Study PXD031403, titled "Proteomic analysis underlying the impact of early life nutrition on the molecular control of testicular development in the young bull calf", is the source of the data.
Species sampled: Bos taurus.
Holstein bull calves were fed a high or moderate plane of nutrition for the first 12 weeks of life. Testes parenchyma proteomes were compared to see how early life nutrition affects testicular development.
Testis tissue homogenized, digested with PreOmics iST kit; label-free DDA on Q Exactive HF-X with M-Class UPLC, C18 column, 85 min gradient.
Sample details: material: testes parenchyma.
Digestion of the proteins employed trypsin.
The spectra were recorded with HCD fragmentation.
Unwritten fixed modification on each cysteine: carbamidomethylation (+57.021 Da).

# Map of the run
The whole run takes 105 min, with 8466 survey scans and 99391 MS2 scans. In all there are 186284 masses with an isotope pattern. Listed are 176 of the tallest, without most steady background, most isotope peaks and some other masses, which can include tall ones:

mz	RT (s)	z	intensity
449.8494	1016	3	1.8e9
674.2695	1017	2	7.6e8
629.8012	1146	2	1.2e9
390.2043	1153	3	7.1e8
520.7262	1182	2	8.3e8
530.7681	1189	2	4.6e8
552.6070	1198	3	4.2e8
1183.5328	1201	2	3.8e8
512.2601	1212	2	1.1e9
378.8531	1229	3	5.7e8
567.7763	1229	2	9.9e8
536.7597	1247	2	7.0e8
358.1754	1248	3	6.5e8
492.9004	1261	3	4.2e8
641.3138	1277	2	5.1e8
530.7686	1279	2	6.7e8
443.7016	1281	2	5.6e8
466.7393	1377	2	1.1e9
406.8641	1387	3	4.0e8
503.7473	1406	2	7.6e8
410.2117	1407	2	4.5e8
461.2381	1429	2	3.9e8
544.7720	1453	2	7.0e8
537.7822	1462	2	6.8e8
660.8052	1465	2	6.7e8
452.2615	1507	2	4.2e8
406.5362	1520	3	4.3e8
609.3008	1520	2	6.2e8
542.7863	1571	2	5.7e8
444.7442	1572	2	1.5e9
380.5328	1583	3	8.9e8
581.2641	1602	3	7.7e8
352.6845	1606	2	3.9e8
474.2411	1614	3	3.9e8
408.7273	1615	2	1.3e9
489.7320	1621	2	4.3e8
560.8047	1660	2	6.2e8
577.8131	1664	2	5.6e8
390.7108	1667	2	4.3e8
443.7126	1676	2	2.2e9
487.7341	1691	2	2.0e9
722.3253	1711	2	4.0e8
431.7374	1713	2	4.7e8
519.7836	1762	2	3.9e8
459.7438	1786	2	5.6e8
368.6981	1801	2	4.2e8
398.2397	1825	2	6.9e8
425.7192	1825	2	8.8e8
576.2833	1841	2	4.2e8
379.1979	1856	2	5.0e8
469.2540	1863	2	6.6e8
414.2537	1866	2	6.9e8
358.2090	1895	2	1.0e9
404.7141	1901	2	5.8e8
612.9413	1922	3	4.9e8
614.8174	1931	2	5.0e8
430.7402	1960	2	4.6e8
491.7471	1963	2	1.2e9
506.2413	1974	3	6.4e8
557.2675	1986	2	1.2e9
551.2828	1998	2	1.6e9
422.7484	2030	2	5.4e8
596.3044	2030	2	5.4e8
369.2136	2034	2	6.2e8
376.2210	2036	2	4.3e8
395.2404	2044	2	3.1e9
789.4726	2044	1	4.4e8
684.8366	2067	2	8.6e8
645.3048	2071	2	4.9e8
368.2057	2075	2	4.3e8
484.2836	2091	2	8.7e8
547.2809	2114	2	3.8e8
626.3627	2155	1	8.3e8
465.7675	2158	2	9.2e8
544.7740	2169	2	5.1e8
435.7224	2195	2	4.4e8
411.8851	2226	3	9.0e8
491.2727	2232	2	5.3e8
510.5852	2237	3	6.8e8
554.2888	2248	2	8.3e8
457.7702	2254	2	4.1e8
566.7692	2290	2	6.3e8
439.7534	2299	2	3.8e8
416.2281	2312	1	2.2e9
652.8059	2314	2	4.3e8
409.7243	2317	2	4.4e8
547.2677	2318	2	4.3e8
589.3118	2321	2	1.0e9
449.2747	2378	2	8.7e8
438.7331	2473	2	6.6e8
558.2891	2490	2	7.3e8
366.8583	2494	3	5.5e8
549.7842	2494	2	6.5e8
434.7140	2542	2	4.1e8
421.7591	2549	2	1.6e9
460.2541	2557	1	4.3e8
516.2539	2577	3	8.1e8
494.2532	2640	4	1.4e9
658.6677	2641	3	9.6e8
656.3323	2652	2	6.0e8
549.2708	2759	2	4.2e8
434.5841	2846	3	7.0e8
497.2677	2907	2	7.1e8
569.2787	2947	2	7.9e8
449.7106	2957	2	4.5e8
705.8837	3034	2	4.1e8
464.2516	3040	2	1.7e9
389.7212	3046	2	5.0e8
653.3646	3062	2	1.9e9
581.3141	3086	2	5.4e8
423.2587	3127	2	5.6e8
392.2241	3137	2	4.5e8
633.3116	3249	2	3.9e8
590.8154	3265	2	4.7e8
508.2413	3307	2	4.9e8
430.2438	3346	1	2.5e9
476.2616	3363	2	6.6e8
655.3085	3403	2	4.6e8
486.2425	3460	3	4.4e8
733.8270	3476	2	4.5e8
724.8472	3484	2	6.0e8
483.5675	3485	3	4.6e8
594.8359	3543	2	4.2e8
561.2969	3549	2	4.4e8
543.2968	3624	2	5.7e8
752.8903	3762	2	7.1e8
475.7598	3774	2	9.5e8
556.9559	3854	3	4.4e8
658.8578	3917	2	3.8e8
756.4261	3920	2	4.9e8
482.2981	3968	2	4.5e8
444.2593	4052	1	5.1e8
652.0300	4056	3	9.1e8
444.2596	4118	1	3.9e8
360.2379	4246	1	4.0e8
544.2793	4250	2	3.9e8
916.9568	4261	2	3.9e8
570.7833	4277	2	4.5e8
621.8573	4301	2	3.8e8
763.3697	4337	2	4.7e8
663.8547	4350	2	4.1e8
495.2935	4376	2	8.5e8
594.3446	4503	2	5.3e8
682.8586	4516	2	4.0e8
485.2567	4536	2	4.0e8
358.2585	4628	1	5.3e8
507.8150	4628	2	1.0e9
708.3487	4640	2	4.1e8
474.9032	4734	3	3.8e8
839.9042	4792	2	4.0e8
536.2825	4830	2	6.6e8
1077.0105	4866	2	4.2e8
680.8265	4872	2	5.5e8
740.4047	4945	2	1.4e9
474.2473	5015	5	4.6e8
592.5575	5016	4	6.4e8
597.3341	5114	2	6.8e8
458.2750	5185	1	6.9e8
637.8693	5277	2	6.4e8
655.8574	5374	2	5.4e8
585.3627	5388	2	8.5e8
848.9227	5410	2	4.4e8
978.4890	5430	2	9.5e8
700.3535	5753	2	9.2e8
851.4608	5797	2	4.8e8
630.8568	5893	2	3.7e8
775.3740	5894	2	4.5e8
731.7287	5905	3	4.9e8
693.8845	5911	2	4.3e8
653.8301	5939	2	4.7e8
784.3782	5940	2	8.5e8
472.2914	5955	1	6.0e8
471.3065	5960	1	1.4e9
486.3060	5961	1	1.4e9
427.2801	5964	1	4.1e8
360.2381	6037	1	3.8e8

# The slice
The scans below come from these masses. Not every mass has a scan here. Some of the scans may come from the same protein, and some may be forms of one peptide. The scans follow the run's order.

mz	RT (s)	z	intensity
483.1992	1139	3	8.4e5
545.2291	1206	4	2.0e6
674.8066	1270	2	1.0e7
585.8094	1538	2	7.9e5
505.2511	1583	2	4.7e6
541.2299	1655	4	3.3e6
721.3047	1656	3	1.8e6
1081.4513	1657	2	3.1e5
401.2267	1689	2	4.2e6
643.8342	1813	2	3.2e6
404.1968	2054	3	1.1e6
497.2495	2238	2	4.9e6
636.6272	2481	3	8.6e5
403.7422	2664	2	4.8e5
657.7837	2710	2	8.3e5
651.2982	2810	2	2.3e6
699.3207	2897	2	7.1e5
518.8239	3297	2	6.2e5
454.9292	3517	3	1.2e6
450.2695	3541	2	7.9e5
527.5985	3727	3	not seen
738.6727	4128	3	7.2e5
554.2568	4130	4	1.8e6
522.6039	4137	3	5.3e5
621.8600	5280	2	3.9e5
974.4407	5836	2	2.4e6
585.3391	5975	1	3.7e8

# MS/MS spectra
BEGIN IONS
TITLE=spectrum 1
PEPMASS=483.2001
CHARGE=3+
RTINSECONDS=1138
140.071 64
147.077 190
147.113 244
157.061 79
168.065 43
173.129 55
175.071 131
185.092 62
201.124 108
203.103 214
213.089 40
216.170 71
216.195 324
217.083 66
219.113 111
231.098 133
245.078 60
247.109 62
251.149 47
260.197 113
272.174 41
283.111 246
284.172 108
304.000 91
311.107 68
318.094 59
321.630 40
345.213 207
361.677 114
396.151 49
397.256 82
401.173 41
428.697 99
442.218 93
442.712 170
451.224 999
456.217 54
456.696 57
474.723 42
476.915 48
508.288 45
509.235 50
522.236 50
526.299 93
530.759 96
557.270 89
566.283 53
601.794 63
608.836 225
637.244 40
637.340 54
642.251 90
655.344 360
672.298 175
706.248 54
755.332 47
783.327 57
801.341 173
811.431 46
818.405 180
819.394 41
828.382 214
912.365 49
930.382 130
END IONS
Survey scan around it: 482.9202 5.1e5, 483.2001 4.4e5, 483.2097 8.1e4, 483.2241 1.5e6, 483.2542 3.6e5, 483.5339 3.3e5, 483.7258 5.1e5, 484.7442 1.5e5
ID: SSDDLEEDTGDHK
Confidence: 0.99
From: Calmin (CLMN, A0A3Q1M7W6)
Marked peaks:
y1: 147.113
y2: 284.172
y4: 456.217
y5: 557.270
y6: 672.298
y7: 801.341
y7^2: 401.173
y8: 930.382
y9^2: 522.236
b2: 175.071
y7-18: 783.327
y8-18: 912.365
b2-18: 157.061
a2: 147.077
int(SDD): 318.094
Further peaks fit a co-eluting peptide: M(+15.99)YEEHLK, 2+, precursor 483.22. Ions: y2 260.197, b2 311.107, y3 397.256, y4 526.299, y5 655.344, b5 706.248, y6 818.405

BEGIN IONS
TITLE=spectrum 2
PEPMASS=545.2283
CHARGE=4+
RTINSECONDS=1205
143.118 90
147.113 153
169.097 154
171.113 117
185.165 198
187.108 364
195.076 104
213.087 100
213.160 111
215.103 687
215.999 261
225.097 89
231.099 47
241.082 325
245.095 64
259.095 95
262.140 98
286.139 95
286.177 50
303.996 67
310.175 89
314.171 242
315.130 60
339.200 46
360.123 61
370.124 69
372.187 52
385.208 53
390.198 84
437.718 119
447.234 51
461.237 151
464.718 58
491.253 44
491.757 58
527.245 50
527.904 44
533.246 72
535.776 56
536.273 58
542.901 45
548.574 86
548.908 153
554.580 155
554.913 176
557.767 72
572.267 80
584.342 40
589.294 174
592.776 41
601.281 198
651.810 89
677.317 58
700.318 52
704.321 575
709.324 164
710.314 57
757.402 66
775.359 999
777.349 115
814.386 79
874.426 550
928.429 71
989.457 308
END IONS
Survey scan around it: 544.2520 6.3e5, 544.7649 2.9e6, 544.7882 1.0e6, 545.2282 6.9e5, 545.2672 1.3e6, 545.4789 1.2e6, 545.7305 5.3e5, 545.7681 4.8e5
ID: EEEEPM(+15.99)DTSSVNHTEHYK
Confidence: 0.99
From: Heterogeneous nuclear ribonucleoprotein R (HNRNPR, A0AAA9S1S4)
Marked peaks:
y1: 147.113
y2: 310.175
y3: 447.234
y5: 677.317
y6: 814.386
y7: 928.429
y7^2: 464.718
y9^2: 557.767
y9^3: 372.187
y10^2: 601.281
y11^2: 651.810
y12^2: 709.324
y14^3: 554.580
b2: 259.095
y10-17^2: 592.776
y12-18^2: 700.318
b2-18: 241.082
b3-18: 370.124
a2: 231.099
int(PM(+15.99)D): 360.123
y14^3+i: 554.913

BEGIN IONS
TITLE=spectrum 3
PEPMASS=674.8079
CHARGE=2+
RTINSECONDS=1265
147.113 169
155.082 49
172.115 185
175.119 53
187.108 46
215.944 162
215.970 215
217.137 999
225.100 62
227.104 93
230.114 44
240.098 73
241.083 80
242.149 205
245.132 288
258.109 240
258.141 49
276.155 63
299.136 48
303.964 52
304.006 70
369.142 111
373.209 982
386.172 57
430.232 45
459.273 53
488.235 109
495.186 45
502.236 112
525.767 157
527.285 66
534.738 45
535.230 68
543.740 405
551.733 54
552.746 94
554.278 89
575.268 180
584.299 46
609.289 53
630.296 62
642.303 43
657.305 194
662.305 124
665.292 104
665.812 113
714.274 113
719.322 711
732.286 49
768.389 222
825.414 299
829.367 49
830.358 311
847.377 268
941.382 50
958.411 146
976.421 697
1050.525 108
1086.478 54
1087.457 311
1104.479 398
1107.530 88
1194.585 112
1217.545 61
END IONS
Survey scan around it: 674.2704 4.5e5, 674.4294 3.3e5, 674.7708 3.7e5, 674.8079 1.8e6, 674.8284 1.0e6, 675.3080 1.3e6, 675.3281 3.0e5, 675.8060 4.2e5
ID: MLQEQGSSDPEK
Confidence: 0.99
From: Translocase of outer mitochondrial membrane 34 (TOMM34, A0ABI0NLH2)
Marked peaks:
y1: 147.113
y2: 276.155
y3: 373.209
y4: 488.235
y5: 575.268
y6: 662.305
y7: 719.322
y8: 847.377
y10: 1104.479
y10^2: 552.746
y11^2: 609.289
b2: 245.132
b4: 502.236
b5: 630.296
b9: 976.421
y2-18: 258.141
y8-18: 829.367
y8-17: 830.358
y10-18: 1086.478
y10-17: 1087.457
y10-18^2: 543.740
b9-18: 958.411
a2: 217.137
prec-18^2: 665.812
int(PE): 227.104
int(QE-28): 230.114
int(QE-18): 240.098
int(LQ): 242.149
int(QE): 258.109

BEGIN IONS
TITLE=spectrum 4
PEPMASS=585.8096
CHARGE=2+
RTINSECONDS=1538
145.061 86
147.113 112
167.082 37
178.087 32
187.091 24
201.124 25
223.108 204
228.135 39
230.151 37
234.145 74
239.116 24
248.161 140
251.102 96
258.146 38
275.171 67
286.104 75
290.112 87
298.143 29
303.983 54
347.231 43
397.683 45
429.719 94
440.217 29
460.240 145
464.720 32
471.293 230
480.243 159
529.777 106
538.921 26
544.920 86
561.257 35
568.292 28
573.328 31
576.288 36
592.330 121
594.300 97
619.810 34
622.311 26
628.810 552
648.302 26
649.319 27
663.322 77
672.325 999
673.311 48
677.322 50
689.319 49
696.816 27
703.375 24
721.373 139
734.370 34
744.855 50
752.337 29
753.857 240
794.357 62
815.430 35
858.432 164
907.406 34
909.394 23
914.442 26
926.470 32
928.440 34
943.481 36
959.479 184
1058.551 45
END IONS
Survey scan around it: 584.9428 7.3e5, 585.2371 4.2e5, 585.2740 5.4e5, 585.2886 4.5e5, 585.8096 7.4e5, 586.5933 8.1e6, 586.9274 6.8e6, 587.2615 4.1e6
ID: LNQNQLPESK
Confidence: 0.90
From: 28S rRNA (uridine-N(3))-methyltransferase (SPOUT1, F1MXD0)
Marked peaks:
y1: 147.113
y2: 234.145
y4: 460.240
y5: 573.328
y7: 815.430
y8: 943.481
b2: 228.135
y8-17: 926.470

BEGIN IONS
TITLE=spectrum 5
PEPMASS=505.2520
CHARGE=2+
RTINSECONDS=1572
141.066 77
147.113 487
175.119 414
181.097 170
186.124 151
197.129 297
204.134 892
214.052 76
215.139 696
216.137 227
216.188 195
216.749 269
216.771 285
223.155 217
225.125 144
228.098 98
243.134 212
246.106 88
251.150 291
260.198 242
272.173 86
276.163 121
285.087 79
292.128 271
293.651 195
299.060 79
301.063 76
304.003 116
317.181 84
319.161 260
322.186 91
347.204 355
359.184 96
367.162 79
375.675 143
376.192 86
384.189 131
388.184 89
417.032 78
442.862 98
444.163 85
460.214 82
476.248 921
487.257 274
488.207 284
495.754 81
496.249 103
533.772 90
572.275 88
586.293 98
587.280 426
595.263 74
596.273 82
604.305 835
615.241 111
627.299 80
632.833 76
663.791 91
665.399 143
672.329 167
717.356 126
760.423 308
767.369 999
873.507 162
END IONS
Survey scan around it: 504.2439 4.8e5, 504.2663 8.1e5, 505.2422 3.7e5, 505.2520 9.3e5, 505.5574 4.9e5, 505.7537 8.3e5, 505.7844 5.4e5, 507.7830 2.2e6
ID: ELYQEATR
Confidence: 0.99
From: Carboxypeptidase (SCPEP1, Q2NKZ9)
Marked peaks:
y1: 175.119
y2: 276.163
y3: 347.204
y4: 476.248
y5: 604.305
y6: 767.369
y6^2: 384.189
b2: 243.134
y5-18: 586.293
y5-17: 587.280
y5-18^2: 293.651
y6-17^2: 375.675
b2-18: 225.125
b3-18: 388.184
a2: 215.139
prec-18^2: 496.249
int(YQ): 292.128

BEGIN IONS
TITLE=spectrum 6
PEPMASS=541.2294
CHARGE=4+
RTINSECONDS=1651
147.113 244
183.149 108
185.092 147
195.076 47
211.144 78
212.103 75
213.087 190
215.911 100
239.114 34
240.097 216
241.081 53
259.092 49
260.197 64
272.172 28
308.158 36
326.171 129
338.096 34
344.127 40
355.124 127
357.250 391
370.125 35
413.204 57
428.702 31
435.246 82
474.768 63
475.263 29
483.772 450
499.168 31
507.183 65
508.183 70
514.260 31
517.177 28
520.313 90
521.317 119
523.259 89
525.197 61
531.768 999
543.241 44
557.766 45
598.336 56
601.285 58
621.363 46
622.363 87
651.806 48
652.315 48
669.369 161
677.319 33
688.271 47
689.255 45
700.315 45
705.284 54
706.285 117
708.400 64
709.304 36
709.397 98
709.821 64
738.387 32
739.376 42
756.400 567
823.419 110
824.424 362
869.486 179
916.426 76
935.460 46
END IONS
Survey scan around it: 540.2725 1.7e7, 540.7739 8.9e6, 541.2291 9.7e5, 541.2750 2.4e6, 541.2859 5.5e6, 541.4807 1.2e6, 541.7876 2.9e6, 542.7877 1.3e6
Compared with scan 2, this peptide measures about 16.00 Da lighter. Recurring here: scan 2's b2, y1, y5, y9^2, y10^2 and y11^2.
ID: EEEEPMDTSSVNHTEHYK
Confidence: 0.90
From: Heterogeneous nuclear ribonucleoprotein R (HNRNPR, A0AAA9S1S4)
Marked peaks:
y1: 147.113
y5: 677.319
y9^2: 557.766
y10^2: 601.285
y11^2: 651.806
b2: 259.092
b4: 517.177
y12-18^2: 700.315
b2-18: 241.081
b3-18: 370.125
b4-18: 499.168
Further peaks fit a co-eluting peptide: QQDSTYPIK, 2+, precursor 540.27. Ions: y2 260.197, y3 357.250, y4 520.313, y5 621.363, y7 823.419

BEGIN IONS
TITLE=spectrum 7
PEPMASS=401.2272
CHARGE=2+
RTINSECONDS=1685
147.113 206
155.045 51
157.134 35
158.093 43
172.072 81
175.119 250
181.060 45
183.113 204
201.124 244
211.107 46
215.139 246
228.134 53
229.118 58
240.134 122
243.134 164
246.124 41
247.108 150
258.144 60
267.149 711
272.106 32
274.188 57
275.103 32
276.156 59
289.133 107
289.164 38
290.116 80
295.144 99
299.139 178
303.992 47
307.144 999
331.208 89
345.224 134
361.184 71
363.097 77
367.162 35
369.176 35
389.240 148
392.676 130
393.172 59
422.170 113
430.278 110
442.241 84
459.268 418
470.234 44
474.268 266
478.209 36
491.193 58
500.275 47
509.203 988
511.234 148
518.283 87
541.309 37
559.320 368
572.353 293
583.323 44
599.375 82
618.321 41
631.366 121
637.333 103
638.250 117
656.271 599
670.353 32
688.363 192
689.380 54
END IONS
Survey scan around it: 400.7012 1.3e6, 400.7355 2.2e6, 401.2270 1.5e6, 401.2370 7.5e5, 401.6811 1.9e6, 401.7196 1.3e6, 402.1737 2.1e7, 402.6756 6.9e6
ID: LEEVGVR
Confidence: 0.98
From: Apolipoprotein E (APOE, Q03247)
Marked peaks:
y1: 175.119
y2: 274.188
y3: 331.208
y4: 430.278
y5: 559.320
y6: 688.363
b2: 243.134
y1-17: 158.093
y5-18: 541.309
y6-18: 670.353
a2: 215.139

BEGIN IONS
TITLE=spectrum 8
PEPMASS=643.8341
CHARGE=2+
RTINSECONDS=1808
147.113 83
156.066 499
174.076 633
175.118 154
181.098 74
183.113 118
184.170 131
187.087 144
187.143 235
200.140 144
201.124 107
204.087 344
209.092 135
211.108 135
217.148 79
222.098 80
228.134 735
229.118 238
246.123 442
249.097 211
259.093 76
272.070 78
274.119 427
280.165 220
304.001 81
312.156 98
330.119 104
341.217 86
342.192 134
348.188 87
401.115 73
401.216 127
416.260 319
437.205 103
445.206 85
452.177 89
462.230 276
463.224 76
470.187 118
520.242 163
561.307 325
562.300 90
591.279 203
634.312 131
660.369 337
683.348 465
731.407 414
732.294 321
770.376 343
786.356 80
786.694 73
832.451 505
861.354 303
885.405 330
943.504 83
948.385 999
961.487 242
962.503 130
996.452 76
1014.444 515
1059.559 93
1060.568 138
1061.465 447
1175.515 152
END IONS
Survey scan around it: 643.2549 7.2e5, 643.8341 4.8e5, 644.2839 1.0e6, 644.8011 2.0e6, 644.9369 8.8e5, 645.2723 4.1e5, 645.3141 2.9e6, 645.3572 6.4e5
ID: EPVETAVVNNSK
Confidence: 0.99
From: Anamorsin (CIAPIN1, Q5EAC7)
Marked peaks:
y1: 147.113
y3: 348.188
y4: 462.230
y5: 561.307
y6: 660.369
y7: 731.407
y8: 832.451
y9: 961.487
y10: 1060.568
y4-17: 445.206
b2-18: 209.092
b4-18: 437.205
Further peaks fit a co-eluting peptide: INISEGNCPER, 2+, precursor 644.80. Ions: y1 175.118, b2 228.134, b3 341.217, y3 401.216, y7 861.354, y8 948.385, y9 1061.465, y10 1175.515

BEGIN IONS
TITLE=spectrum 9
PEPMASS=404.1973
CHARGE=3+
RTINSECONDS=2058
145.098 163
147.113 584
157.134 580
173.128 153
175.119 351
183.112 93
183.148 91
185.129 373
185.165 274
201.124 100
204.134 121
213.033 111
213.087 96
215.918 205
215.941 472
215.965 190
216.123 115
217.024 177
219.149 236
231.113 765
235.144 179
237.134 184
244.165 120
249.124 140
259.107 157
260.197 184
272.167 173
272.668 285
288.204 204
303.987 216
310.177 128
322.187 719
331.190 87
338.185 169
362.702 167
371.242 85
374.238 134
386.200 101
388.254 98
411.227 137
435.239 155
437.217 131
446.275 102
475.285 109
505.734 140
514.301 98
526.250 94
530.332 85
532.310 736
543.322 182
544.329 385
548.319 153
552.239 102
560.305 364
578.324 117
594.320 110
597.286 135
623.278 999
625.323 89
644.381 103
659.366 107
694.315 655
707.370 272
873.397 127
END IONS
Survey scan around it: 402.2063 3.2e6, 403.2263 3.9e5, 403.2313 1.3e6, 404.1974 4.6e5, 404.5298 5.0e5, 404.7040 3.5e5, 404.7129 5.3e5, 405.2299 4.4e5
ID: TVHFEADTYK
Confidence: 0.90
From: Calmin (CLMN, A0A3Q1M7W6)
Marked peaks:
y1: 147.113
y2: 310.177
y3: 411.227
y4: 526.250
y5: 597.286
y7: 873.397
y8^2: 505.734
b2: 201.124
b3: 338.185
b2-18: 183.112
a2: 173.128
Further peaks fit a co-eluting peptide: LAADDFR, 2+, precursor 404.20. Ions: y1 175.119, b2 185.129, y2 322.187, y3 437.217, y4 552.239, y5 623.278, y6 694.315

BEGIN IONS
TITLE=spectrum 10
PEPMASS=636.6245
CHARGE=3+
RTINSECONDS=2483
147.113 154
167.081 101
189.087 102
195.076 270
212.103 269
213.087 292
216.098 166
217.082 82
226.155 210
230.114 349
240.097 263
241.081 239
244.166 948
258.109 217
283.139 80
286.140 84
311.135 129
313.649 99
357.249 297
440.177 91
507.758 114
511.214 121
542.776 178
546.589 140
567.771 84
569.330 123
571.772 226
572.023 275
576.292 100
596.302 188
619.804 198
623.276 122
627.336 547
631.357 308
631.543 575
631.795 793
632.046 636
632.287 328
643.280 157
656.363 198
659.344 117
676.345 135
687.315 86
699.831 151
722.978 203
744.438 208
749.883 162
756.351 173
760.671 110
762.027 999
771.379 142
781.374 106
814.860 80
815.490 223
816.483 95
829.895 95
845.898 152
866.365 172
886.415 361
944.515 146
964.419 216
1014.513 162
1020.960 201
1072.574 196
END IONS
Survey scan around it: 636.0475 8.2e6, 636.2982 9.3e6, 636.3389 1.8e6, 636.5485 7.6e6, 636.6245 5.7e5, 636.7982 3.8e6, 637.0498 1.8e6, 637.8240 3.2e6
ID: SEEDESGAGELTREELR picked at isotope +1
Confidence: 0.60
From: DNA replication licensing factor MCM7 (MCM7, Q3ZBH9), if the peptide is right
Marked peaks:
y12^2: 659.344
y14^2: 781.374
y15^2: 845.898
b2: 217.082
a2: 189.087

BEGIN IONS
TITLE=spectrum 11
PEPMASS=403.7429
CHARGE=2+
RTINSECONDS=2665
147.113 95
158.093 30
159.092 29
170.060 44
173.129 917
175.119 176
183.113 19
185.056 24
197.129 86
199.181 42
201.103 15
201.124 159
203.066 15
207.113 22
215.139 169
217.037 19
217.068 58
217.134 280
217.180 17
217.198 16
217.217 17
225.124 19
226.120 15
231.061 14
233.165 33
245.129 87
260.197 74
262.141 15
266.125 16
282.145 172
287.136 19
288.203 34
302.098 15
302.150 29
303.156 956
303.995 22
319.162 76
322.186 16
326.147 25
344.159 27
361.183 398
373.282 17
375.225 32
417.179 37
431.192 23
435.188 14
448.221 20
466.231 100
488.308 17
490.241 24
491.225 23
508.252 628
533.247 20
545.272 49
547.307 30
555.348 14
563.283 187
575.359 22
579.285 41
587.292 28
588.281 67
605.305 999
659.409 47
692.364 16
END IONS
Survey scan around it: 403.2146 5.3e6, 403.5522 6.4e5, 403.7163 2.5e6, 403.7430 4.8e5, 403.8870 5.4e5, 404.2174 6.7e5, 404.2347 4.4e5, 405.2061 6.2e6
ID: FSQALLK
Confidence: 0.90
From: Phosphatidylinositol 3-kinase catalytic subunit type 3 (PIK3C3, A0AAA9THW9)
Marked peaks:
y1: 147.113
y2: 260.197
y3: 373.282
y6: 659.409
y5-17: 555.348
b4-17: 417.179
a2: 207.113

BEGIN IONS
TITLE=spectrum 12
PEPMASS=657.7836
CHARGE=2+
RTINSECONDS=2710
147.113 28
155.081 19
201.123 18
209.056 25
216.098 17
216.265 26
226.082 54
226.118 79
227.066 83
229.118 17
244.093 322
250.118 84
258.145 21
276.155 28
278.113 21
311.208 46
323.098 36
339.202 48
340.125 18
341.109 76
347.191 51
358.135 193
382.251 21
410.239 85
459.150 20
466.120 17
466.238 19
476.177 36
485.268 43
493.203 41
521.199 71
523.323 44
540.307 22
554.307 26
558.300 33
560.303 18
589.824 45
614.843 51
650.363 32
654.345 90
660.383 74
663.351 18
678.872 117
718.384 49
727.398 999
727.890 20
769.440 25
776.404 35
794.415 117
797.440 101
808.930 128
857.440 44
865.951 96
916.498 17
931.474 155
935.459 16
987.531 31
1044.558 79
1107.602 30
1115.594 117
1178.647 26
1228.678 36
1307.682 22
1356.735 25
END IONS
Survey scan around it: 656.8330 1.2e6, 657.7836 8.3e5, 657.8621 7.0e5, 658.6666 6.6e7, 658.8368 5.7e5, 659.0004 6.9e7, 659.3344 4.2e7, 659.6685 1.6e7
ID: no peptide assigned

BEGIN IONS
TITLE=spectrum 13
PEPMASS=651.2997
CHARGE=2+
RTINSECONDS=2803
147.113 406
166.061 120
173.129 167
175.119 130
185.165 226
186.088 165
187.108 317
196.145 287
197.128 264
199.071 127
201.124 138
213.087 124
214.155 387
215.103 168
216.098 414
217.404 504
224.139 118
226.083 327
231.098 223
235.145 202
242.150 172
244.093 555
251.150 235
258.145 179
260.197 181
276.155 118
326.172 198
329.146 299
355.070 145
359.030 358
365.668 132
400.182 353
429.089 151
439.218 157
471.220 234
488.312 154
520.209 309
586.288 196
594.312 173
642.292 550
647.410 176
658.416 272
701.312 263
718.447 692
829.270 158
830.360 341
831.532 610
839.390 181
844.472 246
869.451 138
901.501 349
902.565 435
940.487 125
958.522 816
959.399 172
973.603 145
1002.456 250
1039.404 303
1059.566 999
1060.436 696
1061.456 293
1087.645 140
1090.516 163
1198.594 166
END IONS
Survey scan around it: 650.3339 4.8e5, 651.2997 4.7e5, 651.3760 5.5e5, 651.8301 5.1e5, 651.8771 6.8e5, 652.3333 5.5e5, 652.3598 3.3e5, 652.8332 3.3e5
ID: QITEEDFYEK
Confidence: 0.99
From: DNA replication licensing factor MCM7 (MCM7, Q3ZBH9)
Marked peaks:
y1: 147.113
y2: 276.155
y3: 439.218
y4: 586.288
y5: 701.312
y6: 830.360
y7: 959.399
y8: 1060.436
b2: 242.150
y2-18: 258.145
b2-18: 224.139
b3-17: 326.172
a2: 214.155
prec-18^2: 642.292

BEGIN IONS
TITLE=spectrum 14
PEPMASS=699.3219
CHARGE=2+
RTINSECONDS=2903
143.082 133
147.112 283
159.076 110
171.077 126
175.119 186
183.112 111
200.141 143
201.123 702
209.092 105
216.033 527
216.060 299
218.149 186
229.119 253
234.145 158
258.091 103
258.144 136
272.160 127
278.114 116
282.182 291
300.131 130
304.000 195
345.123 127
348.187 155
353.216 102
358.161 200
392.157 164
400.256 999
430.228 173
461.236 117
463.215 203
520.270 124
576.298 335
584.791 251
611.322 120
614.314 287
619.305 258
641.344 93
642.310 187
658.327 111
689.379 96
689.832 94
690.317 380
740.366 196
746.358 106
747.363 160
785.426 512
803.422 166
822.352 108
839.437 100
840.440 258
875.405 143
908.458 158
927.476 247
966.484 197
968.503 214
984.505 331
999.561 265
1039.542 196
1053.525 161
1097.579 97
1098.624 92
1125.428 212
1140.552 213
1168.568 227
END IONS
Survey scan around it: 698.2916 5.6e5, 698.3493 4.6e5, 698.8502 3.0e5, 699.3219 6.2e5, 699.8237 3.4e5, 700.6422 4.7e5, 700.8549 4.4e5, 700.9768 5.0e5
ID: CPSSYNILDNSK
Confidence: 0.99
From: 5'-nucleotidase (NT5C3B, F1MLB9)
Marked peaks:
y1: 147.112
y2: 234.145
y3: 348.187
y4: 463.215
y5: 576.298
y6: 689.379
y7: 803.422
y8: 966.484
y9: 1053.525
y10: 1140.552
y11^2: 619.305
b2: 258.091
b3: 345.123
b7: 822.352
prec-18^2: 690.317

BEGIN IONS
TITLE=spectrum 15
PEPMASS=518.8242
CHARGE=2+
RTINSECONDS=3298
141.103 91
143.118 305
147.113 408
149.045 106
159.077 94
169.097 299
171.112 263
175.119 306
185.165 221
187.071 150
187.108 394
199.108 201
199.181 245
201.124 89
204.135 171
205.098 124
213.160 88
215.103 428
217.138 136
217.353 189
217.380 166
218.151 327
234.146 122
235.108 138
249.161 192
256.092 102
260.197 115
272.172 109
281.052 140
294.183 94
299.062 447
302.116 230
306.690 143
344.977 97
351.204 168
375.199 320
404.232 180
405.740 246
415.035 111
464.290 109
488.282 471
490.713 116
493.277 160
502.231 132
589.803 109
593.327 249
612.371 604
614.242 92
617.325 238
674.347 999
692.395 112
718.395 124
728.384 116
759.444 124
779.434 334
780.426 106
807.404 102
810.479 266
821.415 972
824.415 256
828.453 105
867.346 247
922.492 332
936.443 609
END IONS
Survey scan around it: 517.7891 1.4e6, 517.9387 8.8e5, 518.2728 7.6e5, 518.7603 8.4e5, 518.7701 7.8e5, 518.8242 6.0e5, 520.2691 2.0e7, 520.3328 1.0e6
ID: ILPTPPASIK
Confidence: 0.90
From: Inositol hexakisphosphate and diphosphoinositol-pentakisphosphate kinase (PPIP5K2, A0A3Q1M2A3)
Marked peaks:
y1: 147.113
y2: 260.197
y6: 612.371
y6^2: 306.690
y8: 810.479
y8^2: 405.740
y5-18^2: 249.161
b8-18: 759.444
a2: 199.181
Further peaks fit a co-eluting peptide: VDFGEIAER, 2+, precursor 518.26. Ions: y1 175.119, b2 215.103, y3 375.199, y4 488.282, y5 617.325, y6 674.347, y7 821.415, y8 936.443

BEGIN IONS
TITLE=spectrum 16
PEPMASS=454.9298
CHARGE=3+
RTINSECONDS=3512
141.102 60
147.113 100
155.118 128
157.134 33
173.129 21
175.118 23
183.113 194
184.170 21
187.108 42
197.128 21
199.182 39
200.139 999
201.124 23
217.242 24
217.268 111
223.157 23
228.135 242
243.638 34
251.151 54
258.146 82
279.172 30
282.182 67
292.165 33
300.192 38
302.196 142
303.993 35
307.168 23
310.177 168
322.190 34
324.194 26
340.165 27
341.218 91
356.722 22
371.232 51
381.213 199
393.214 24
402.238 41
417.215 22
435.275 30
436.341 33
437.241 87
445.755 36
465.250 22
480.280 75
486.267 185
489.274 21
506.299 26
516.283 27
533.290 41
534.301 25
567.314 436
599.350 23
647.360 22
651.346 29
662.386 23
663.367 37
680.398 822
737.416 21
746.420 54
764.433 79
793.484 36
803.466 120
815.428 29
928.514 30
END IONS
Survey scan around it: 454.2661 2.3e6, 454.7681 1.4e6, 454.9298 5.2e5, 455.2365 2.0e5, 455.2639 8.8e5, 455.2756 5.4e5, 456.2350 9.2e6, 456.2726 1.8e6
ID: LALHLSEIPNQK
Confidence: 0.90
From: N6-Methyl-AMP deaminase (MAPDA, Q0VC13)
Marked peaks:
y1: 147.113
y4: 486.267
y4^2: 243.638
y5: 599.350
y7: 815.428
y8: 928.514
y9^2: 533.290
b4: 435.275
b7: 764.433
y2-17: 258.146
b7-18: 746.420
a2: 157.134

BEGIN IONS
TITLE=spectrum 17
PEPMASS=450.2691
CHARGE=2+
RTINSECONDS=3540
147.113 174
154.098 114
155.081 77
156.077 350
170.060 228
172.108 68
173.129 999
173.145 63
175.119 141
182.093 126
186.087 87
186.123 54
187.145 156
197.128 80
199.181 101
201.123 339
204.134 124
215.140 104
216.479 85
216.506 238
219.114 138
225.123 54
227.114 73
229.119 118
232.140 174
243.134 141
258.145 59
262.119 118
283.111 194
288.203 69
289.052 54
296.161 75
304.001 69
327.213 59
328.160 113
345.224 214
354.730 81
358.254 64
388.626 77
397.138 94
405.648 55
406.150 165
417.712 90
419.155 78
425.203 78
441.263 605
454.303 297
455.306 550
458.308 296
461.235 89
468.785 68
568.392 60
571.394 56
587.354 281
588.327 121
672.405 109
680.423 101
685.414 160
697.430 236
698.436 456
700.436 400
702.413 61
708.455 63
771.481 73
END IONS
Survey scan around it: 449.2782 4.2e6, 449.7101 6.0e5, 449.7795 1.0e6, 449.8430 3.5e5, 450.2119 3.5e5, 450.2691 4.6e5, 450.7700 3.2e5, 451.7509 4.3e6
ID: QALELLGR
Confidence: 0.99
From: Phosphatidylinositol 3-kinase catalytic subunit type 3 (PIK3C3, A0AAA9THW9)
Marked peaks:
y1: 175.119
y2: 232.140
y3: 345.224
y4: 458.308
y5: 587.354
y6: 700.436
y3-18: 327.213
b2-18: 182.093
b3-17: 296.161
b4-17: 425.203
a2: 172.108
prec-18^2: 441.263

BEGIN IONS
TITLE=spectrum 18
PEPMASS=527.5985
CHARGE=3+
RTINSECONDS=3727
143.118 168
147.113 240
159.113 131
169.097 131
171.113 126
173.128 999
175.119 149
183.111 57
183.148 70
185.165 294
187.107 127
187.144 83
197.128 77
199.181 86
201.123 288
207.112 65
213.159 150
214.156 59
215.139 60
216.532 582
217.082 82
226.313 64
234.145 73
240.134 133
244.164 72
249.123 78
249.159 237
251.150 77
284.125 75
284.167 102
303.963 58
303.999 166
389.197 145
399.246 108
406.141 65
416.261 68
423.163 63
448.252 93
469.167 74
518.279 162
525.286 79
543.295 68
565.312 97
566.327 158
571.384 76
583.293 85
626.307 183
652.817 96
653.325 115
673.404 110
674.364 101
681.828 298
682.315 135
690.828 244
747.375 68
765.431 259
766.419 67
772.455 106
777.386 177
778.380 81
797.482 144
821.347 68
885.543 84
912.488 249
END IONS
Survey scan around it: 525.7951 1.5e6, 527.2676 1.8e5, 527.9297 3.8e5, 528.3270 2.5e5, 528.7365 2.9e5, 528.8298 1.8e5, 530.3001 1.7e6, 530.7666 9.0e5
ID: SLESDHFSYVQLR
Confidence: 0.90
From: Calmin (CLMN, A0A3Q1M7W6)
Marked peaks:
y1: 175.119
y3: 416.261
y6: 765.431
y7: 912.488
y8^2: 525.286
y10^2: 626.307
y11^2: 690.828
y12^2: 747.375
b2: 201.123
y11-18^2: 681.828
y11-17^2: 682.315
b2-18: 183.111
a2: 173.128
int(ESDH): 469.167

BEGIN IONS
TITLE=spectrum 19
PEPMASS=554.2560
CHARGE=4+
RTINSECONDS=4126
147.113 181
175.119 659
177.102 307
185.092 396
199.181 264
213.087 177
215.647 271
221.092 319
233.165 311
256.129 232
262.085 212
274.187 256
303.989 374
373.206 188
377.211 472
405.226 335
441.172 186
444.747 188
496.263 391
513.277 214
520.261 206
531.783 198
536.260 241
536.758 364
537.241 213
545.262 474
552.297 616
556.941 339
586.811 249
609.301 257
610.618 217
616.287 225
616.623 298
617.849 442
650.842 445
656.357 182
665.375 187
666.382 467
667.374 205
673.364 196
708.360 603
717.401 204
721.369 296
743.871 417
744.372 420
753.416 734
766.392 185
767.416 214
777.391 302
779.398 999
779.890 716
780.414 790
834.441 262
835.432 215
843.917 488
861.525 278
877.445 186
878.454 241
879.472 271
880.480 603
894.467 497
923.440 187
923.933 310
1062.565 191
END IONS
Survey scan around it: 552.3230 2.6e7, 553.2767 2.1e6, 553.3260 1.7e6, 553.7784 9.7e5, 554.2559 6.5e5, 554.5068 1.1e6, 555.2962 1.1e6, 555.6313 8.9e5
ID: YGFCEAADQFHTLDEVRR
Confidence: 0.99
From: Complement component C8 gamma chain (C8G, A0A3Q1MRQ2)
Marked peaks:
y1: 175.119
y3^2: 215.647
y7^2: 444.747
y8^2: 513.277
y9^2: 586.811
y10^2: 650.842
y11^2: 708.360
y12^2: 743.871
y13^2: 779.398
y14^2: 843.917
y15^2: 923.933
y15^3: 616.287
b2: 221.092
y15^3+i: 616.623
y12^2+i: 744.372
Further peaks fit a co-eluting peptide: DPNNLFMVR, 2+, precursor 553.28. Ions: b2 213.087, y2 274.187, y3 405.226, b4 441.172, y4 552.297, y5 665.375

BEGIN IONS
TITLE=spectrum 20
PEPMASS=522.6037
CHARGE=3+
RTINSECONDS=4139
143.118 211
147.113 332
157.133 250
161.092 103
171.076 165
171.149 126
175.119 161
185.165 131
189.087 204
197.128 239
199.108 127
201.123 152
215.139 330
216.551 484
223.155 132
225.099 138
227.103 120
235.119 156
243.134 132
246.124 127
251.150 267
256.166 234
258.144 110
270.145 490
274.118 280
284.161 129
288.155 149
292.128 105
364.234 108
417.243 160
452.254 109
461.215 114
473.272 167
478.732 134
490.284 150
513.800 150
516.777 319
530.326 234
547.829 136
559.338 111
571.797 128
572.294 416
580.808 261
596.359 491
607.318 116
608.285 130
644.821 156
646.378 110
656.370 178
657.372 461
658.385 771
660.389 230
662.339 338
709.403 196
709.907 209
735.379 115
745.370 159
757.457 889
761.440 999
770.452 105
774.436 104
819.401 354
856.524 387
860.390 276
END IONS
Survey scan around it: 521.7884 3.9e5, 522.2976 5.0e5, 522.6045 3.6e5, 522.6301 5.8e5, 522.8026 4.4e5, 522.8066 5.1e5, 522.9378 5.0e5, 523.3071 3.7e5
ID: ELYQEATRLWEK
Confidence: 0.90
From: Carboxypeptidase (SCPEP1, Q2NKZ9)
Marked peaks:
y1: 147.113
y7^2: 452.254
y8^2: 516.777
y9^2: 580.808
y10^2: 662.339
b2: 243.134
y2-18: 258.144
y9-18^2: 571.797
y9-17^2: 572.294
a2: 215.139

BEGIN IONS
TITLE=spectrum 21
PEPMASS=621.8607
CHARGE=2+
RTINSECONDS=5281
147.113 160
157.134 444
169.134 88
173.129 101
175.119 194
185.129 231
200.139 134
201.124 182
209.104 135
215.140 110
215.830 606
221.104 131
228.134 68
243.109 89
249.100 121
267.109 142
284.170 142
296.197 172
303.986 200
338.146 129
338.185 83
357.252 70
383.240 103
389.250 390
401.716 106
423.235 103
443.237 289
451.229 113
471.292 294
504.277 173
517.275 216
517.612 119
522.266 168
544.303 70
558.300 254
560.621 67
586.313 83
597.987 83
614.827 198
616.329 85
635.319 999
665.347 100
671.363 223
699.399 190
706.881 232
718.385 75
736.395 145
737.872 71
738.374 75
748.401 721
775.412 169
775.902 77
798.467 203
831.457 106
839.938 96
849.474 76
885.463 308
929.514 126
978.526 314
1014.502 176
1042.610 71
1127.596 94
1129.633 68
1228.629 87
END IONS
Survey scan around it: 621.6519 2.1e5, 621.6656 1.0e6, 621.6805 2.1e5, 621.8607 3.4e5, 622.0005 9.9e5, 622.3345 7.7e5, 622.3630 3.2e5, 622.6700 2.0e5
ID: ISLMVLDPVQK
Confidence: 0.90
From: CD48 molecule (CD48, Q2KHZ6)
Marked peaks:
y1: 147.113
y4: 471.292
y5: 586.313
y6: 699.399
y7: 798.467
y8: 929.514
y9: 1042.610
y10: 1129.633
b2: 201.124
b3-18: 296.197
a2: 173.129

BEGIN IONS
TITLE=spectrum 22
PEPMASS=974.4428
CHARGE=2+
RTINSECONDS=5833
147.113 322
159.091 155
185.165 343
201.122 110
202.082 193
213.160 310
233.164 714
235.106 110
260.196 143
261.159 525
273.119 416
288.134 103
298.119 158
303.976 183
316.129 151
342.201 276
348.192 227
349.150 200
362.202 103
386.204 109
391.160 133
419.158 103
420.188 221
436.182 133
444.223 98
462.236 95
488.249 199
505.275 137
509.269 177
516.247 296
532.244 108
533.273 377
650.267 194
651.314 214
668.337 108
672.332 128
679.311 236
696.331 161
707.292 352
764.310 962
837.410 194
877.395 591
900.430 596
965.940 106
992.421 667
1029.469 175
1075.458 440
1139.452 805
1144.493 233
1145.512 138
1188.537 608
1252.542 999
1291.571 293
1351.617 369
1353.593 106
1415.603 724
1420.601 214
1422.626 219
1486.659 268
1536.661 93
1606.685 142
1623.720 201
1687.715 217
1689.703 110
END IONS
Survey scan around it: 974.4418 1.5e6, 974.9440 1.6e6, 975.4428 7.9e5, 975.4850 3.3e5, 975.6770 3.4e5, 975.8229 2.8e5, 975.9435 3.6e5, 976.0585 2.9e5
ID: IVEWEFDEPMYFNTK
Confidence: 0.99
From: CD48 molecule (CD48, Q2KHZ6)
Marked peaks:
y1: 147.113
y3: 362.202
y4: 509.269
y5: 672.332
y7: 900.430
y8: 1029.469
y9: 1144.493
y10: 1291.571
y11: 1420.601
y12: 1606.685
b2: 213.160
b3: 342.201
b9: 1145.512
a2: 185.165
prec-17^2: 965.940
imm W: 159.091

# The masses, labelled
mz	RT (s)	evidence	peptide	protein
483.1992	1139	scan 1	SSDDLEEDTGDHK	CLMN
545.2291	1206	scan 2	EEEEPM(+15.99)DTSSVNHTEHYK	HNRNPR
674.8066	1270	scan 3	MLQEQGSSDPEK	TOMM34
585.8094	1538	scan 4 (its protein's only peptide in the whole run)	LNQNQLPESK	SPOUT1 (rests on one peptide)
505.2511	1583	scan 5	ELYQEATR	SCPEP1
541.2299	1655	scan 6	EEEEPMDTSSVNHTEHYK	HNRNPR
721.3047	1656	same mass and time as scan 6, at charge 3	EEEEPMDTSSVNHTEHYK	HNRNPR
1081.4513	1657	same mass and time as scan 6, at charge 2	EEEEPMDTSSVNHTEHYK	HNRNPR
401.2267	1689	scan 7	LEEVGVR	APOE
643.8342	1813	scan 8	EPVETAVVNNSK	CIAPIN1
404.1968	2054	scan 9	TVHFEADTYK	CLMN
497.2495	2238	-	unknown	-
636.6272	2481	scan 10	SEEDESGAGELTREELR picked at isotope +1 (uncertain)	MCM7, if the peptide is right
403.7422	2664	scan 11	FSQALLK	PIK3C3
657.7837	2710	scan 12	unknown	-
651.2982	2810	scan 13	QITEEDFYEK	MCM7
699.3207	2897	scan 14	CPSSYNILDNSK	NT5C3B
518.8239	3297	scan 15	ILPTPPASIK	PPIP5K2
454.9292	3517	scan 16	LALHLSEIPNQK	MAPDA
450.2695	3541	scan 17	QALELLGR	PIK3C3
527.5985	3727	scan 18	SLESDHFSYVQLR	CLMN
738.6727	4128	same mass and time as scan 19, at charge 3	YGFCEAADQFHTLDEVRR	C8G
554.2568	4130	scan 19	YGFCEAADQFHTLDEVRR	C8G
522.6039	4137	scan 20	ELYQEATRLWEK	SCPEP1
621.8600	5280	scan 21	ISLMVLDPVQK	CD48
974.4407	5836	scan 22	IVEWEFDEPMYFNTK	CD48
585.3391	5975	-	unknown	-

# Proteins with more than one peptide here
- Scans 1, 9 and 18: 3 peptides of Calmin (CLMN, A0A3Q1M7W6). These scans cover residues 478-487, 943-955 and 976-988 of its 1089 residues.
- Scans 5 and 20: 2 peptides of Carboxypeptidase (SCPEP1, Q2NKZ9). These scans cover residues 240-251 of its 448 residues.
- Scans 11 and 17: 2 peptides of Phosphatidylinositol 3-kinase catalytic subunit type 3 (PIK3C3, A0AAA9THW9). These scans cover residues 347-354 and 550-556 of its 913 residues.
- Scans 21 and 22: 2 peptides of CD48 molecule (CD48, Q2KHZ6). These scans cover residues 63-77 and 120-130 of its 239 residues.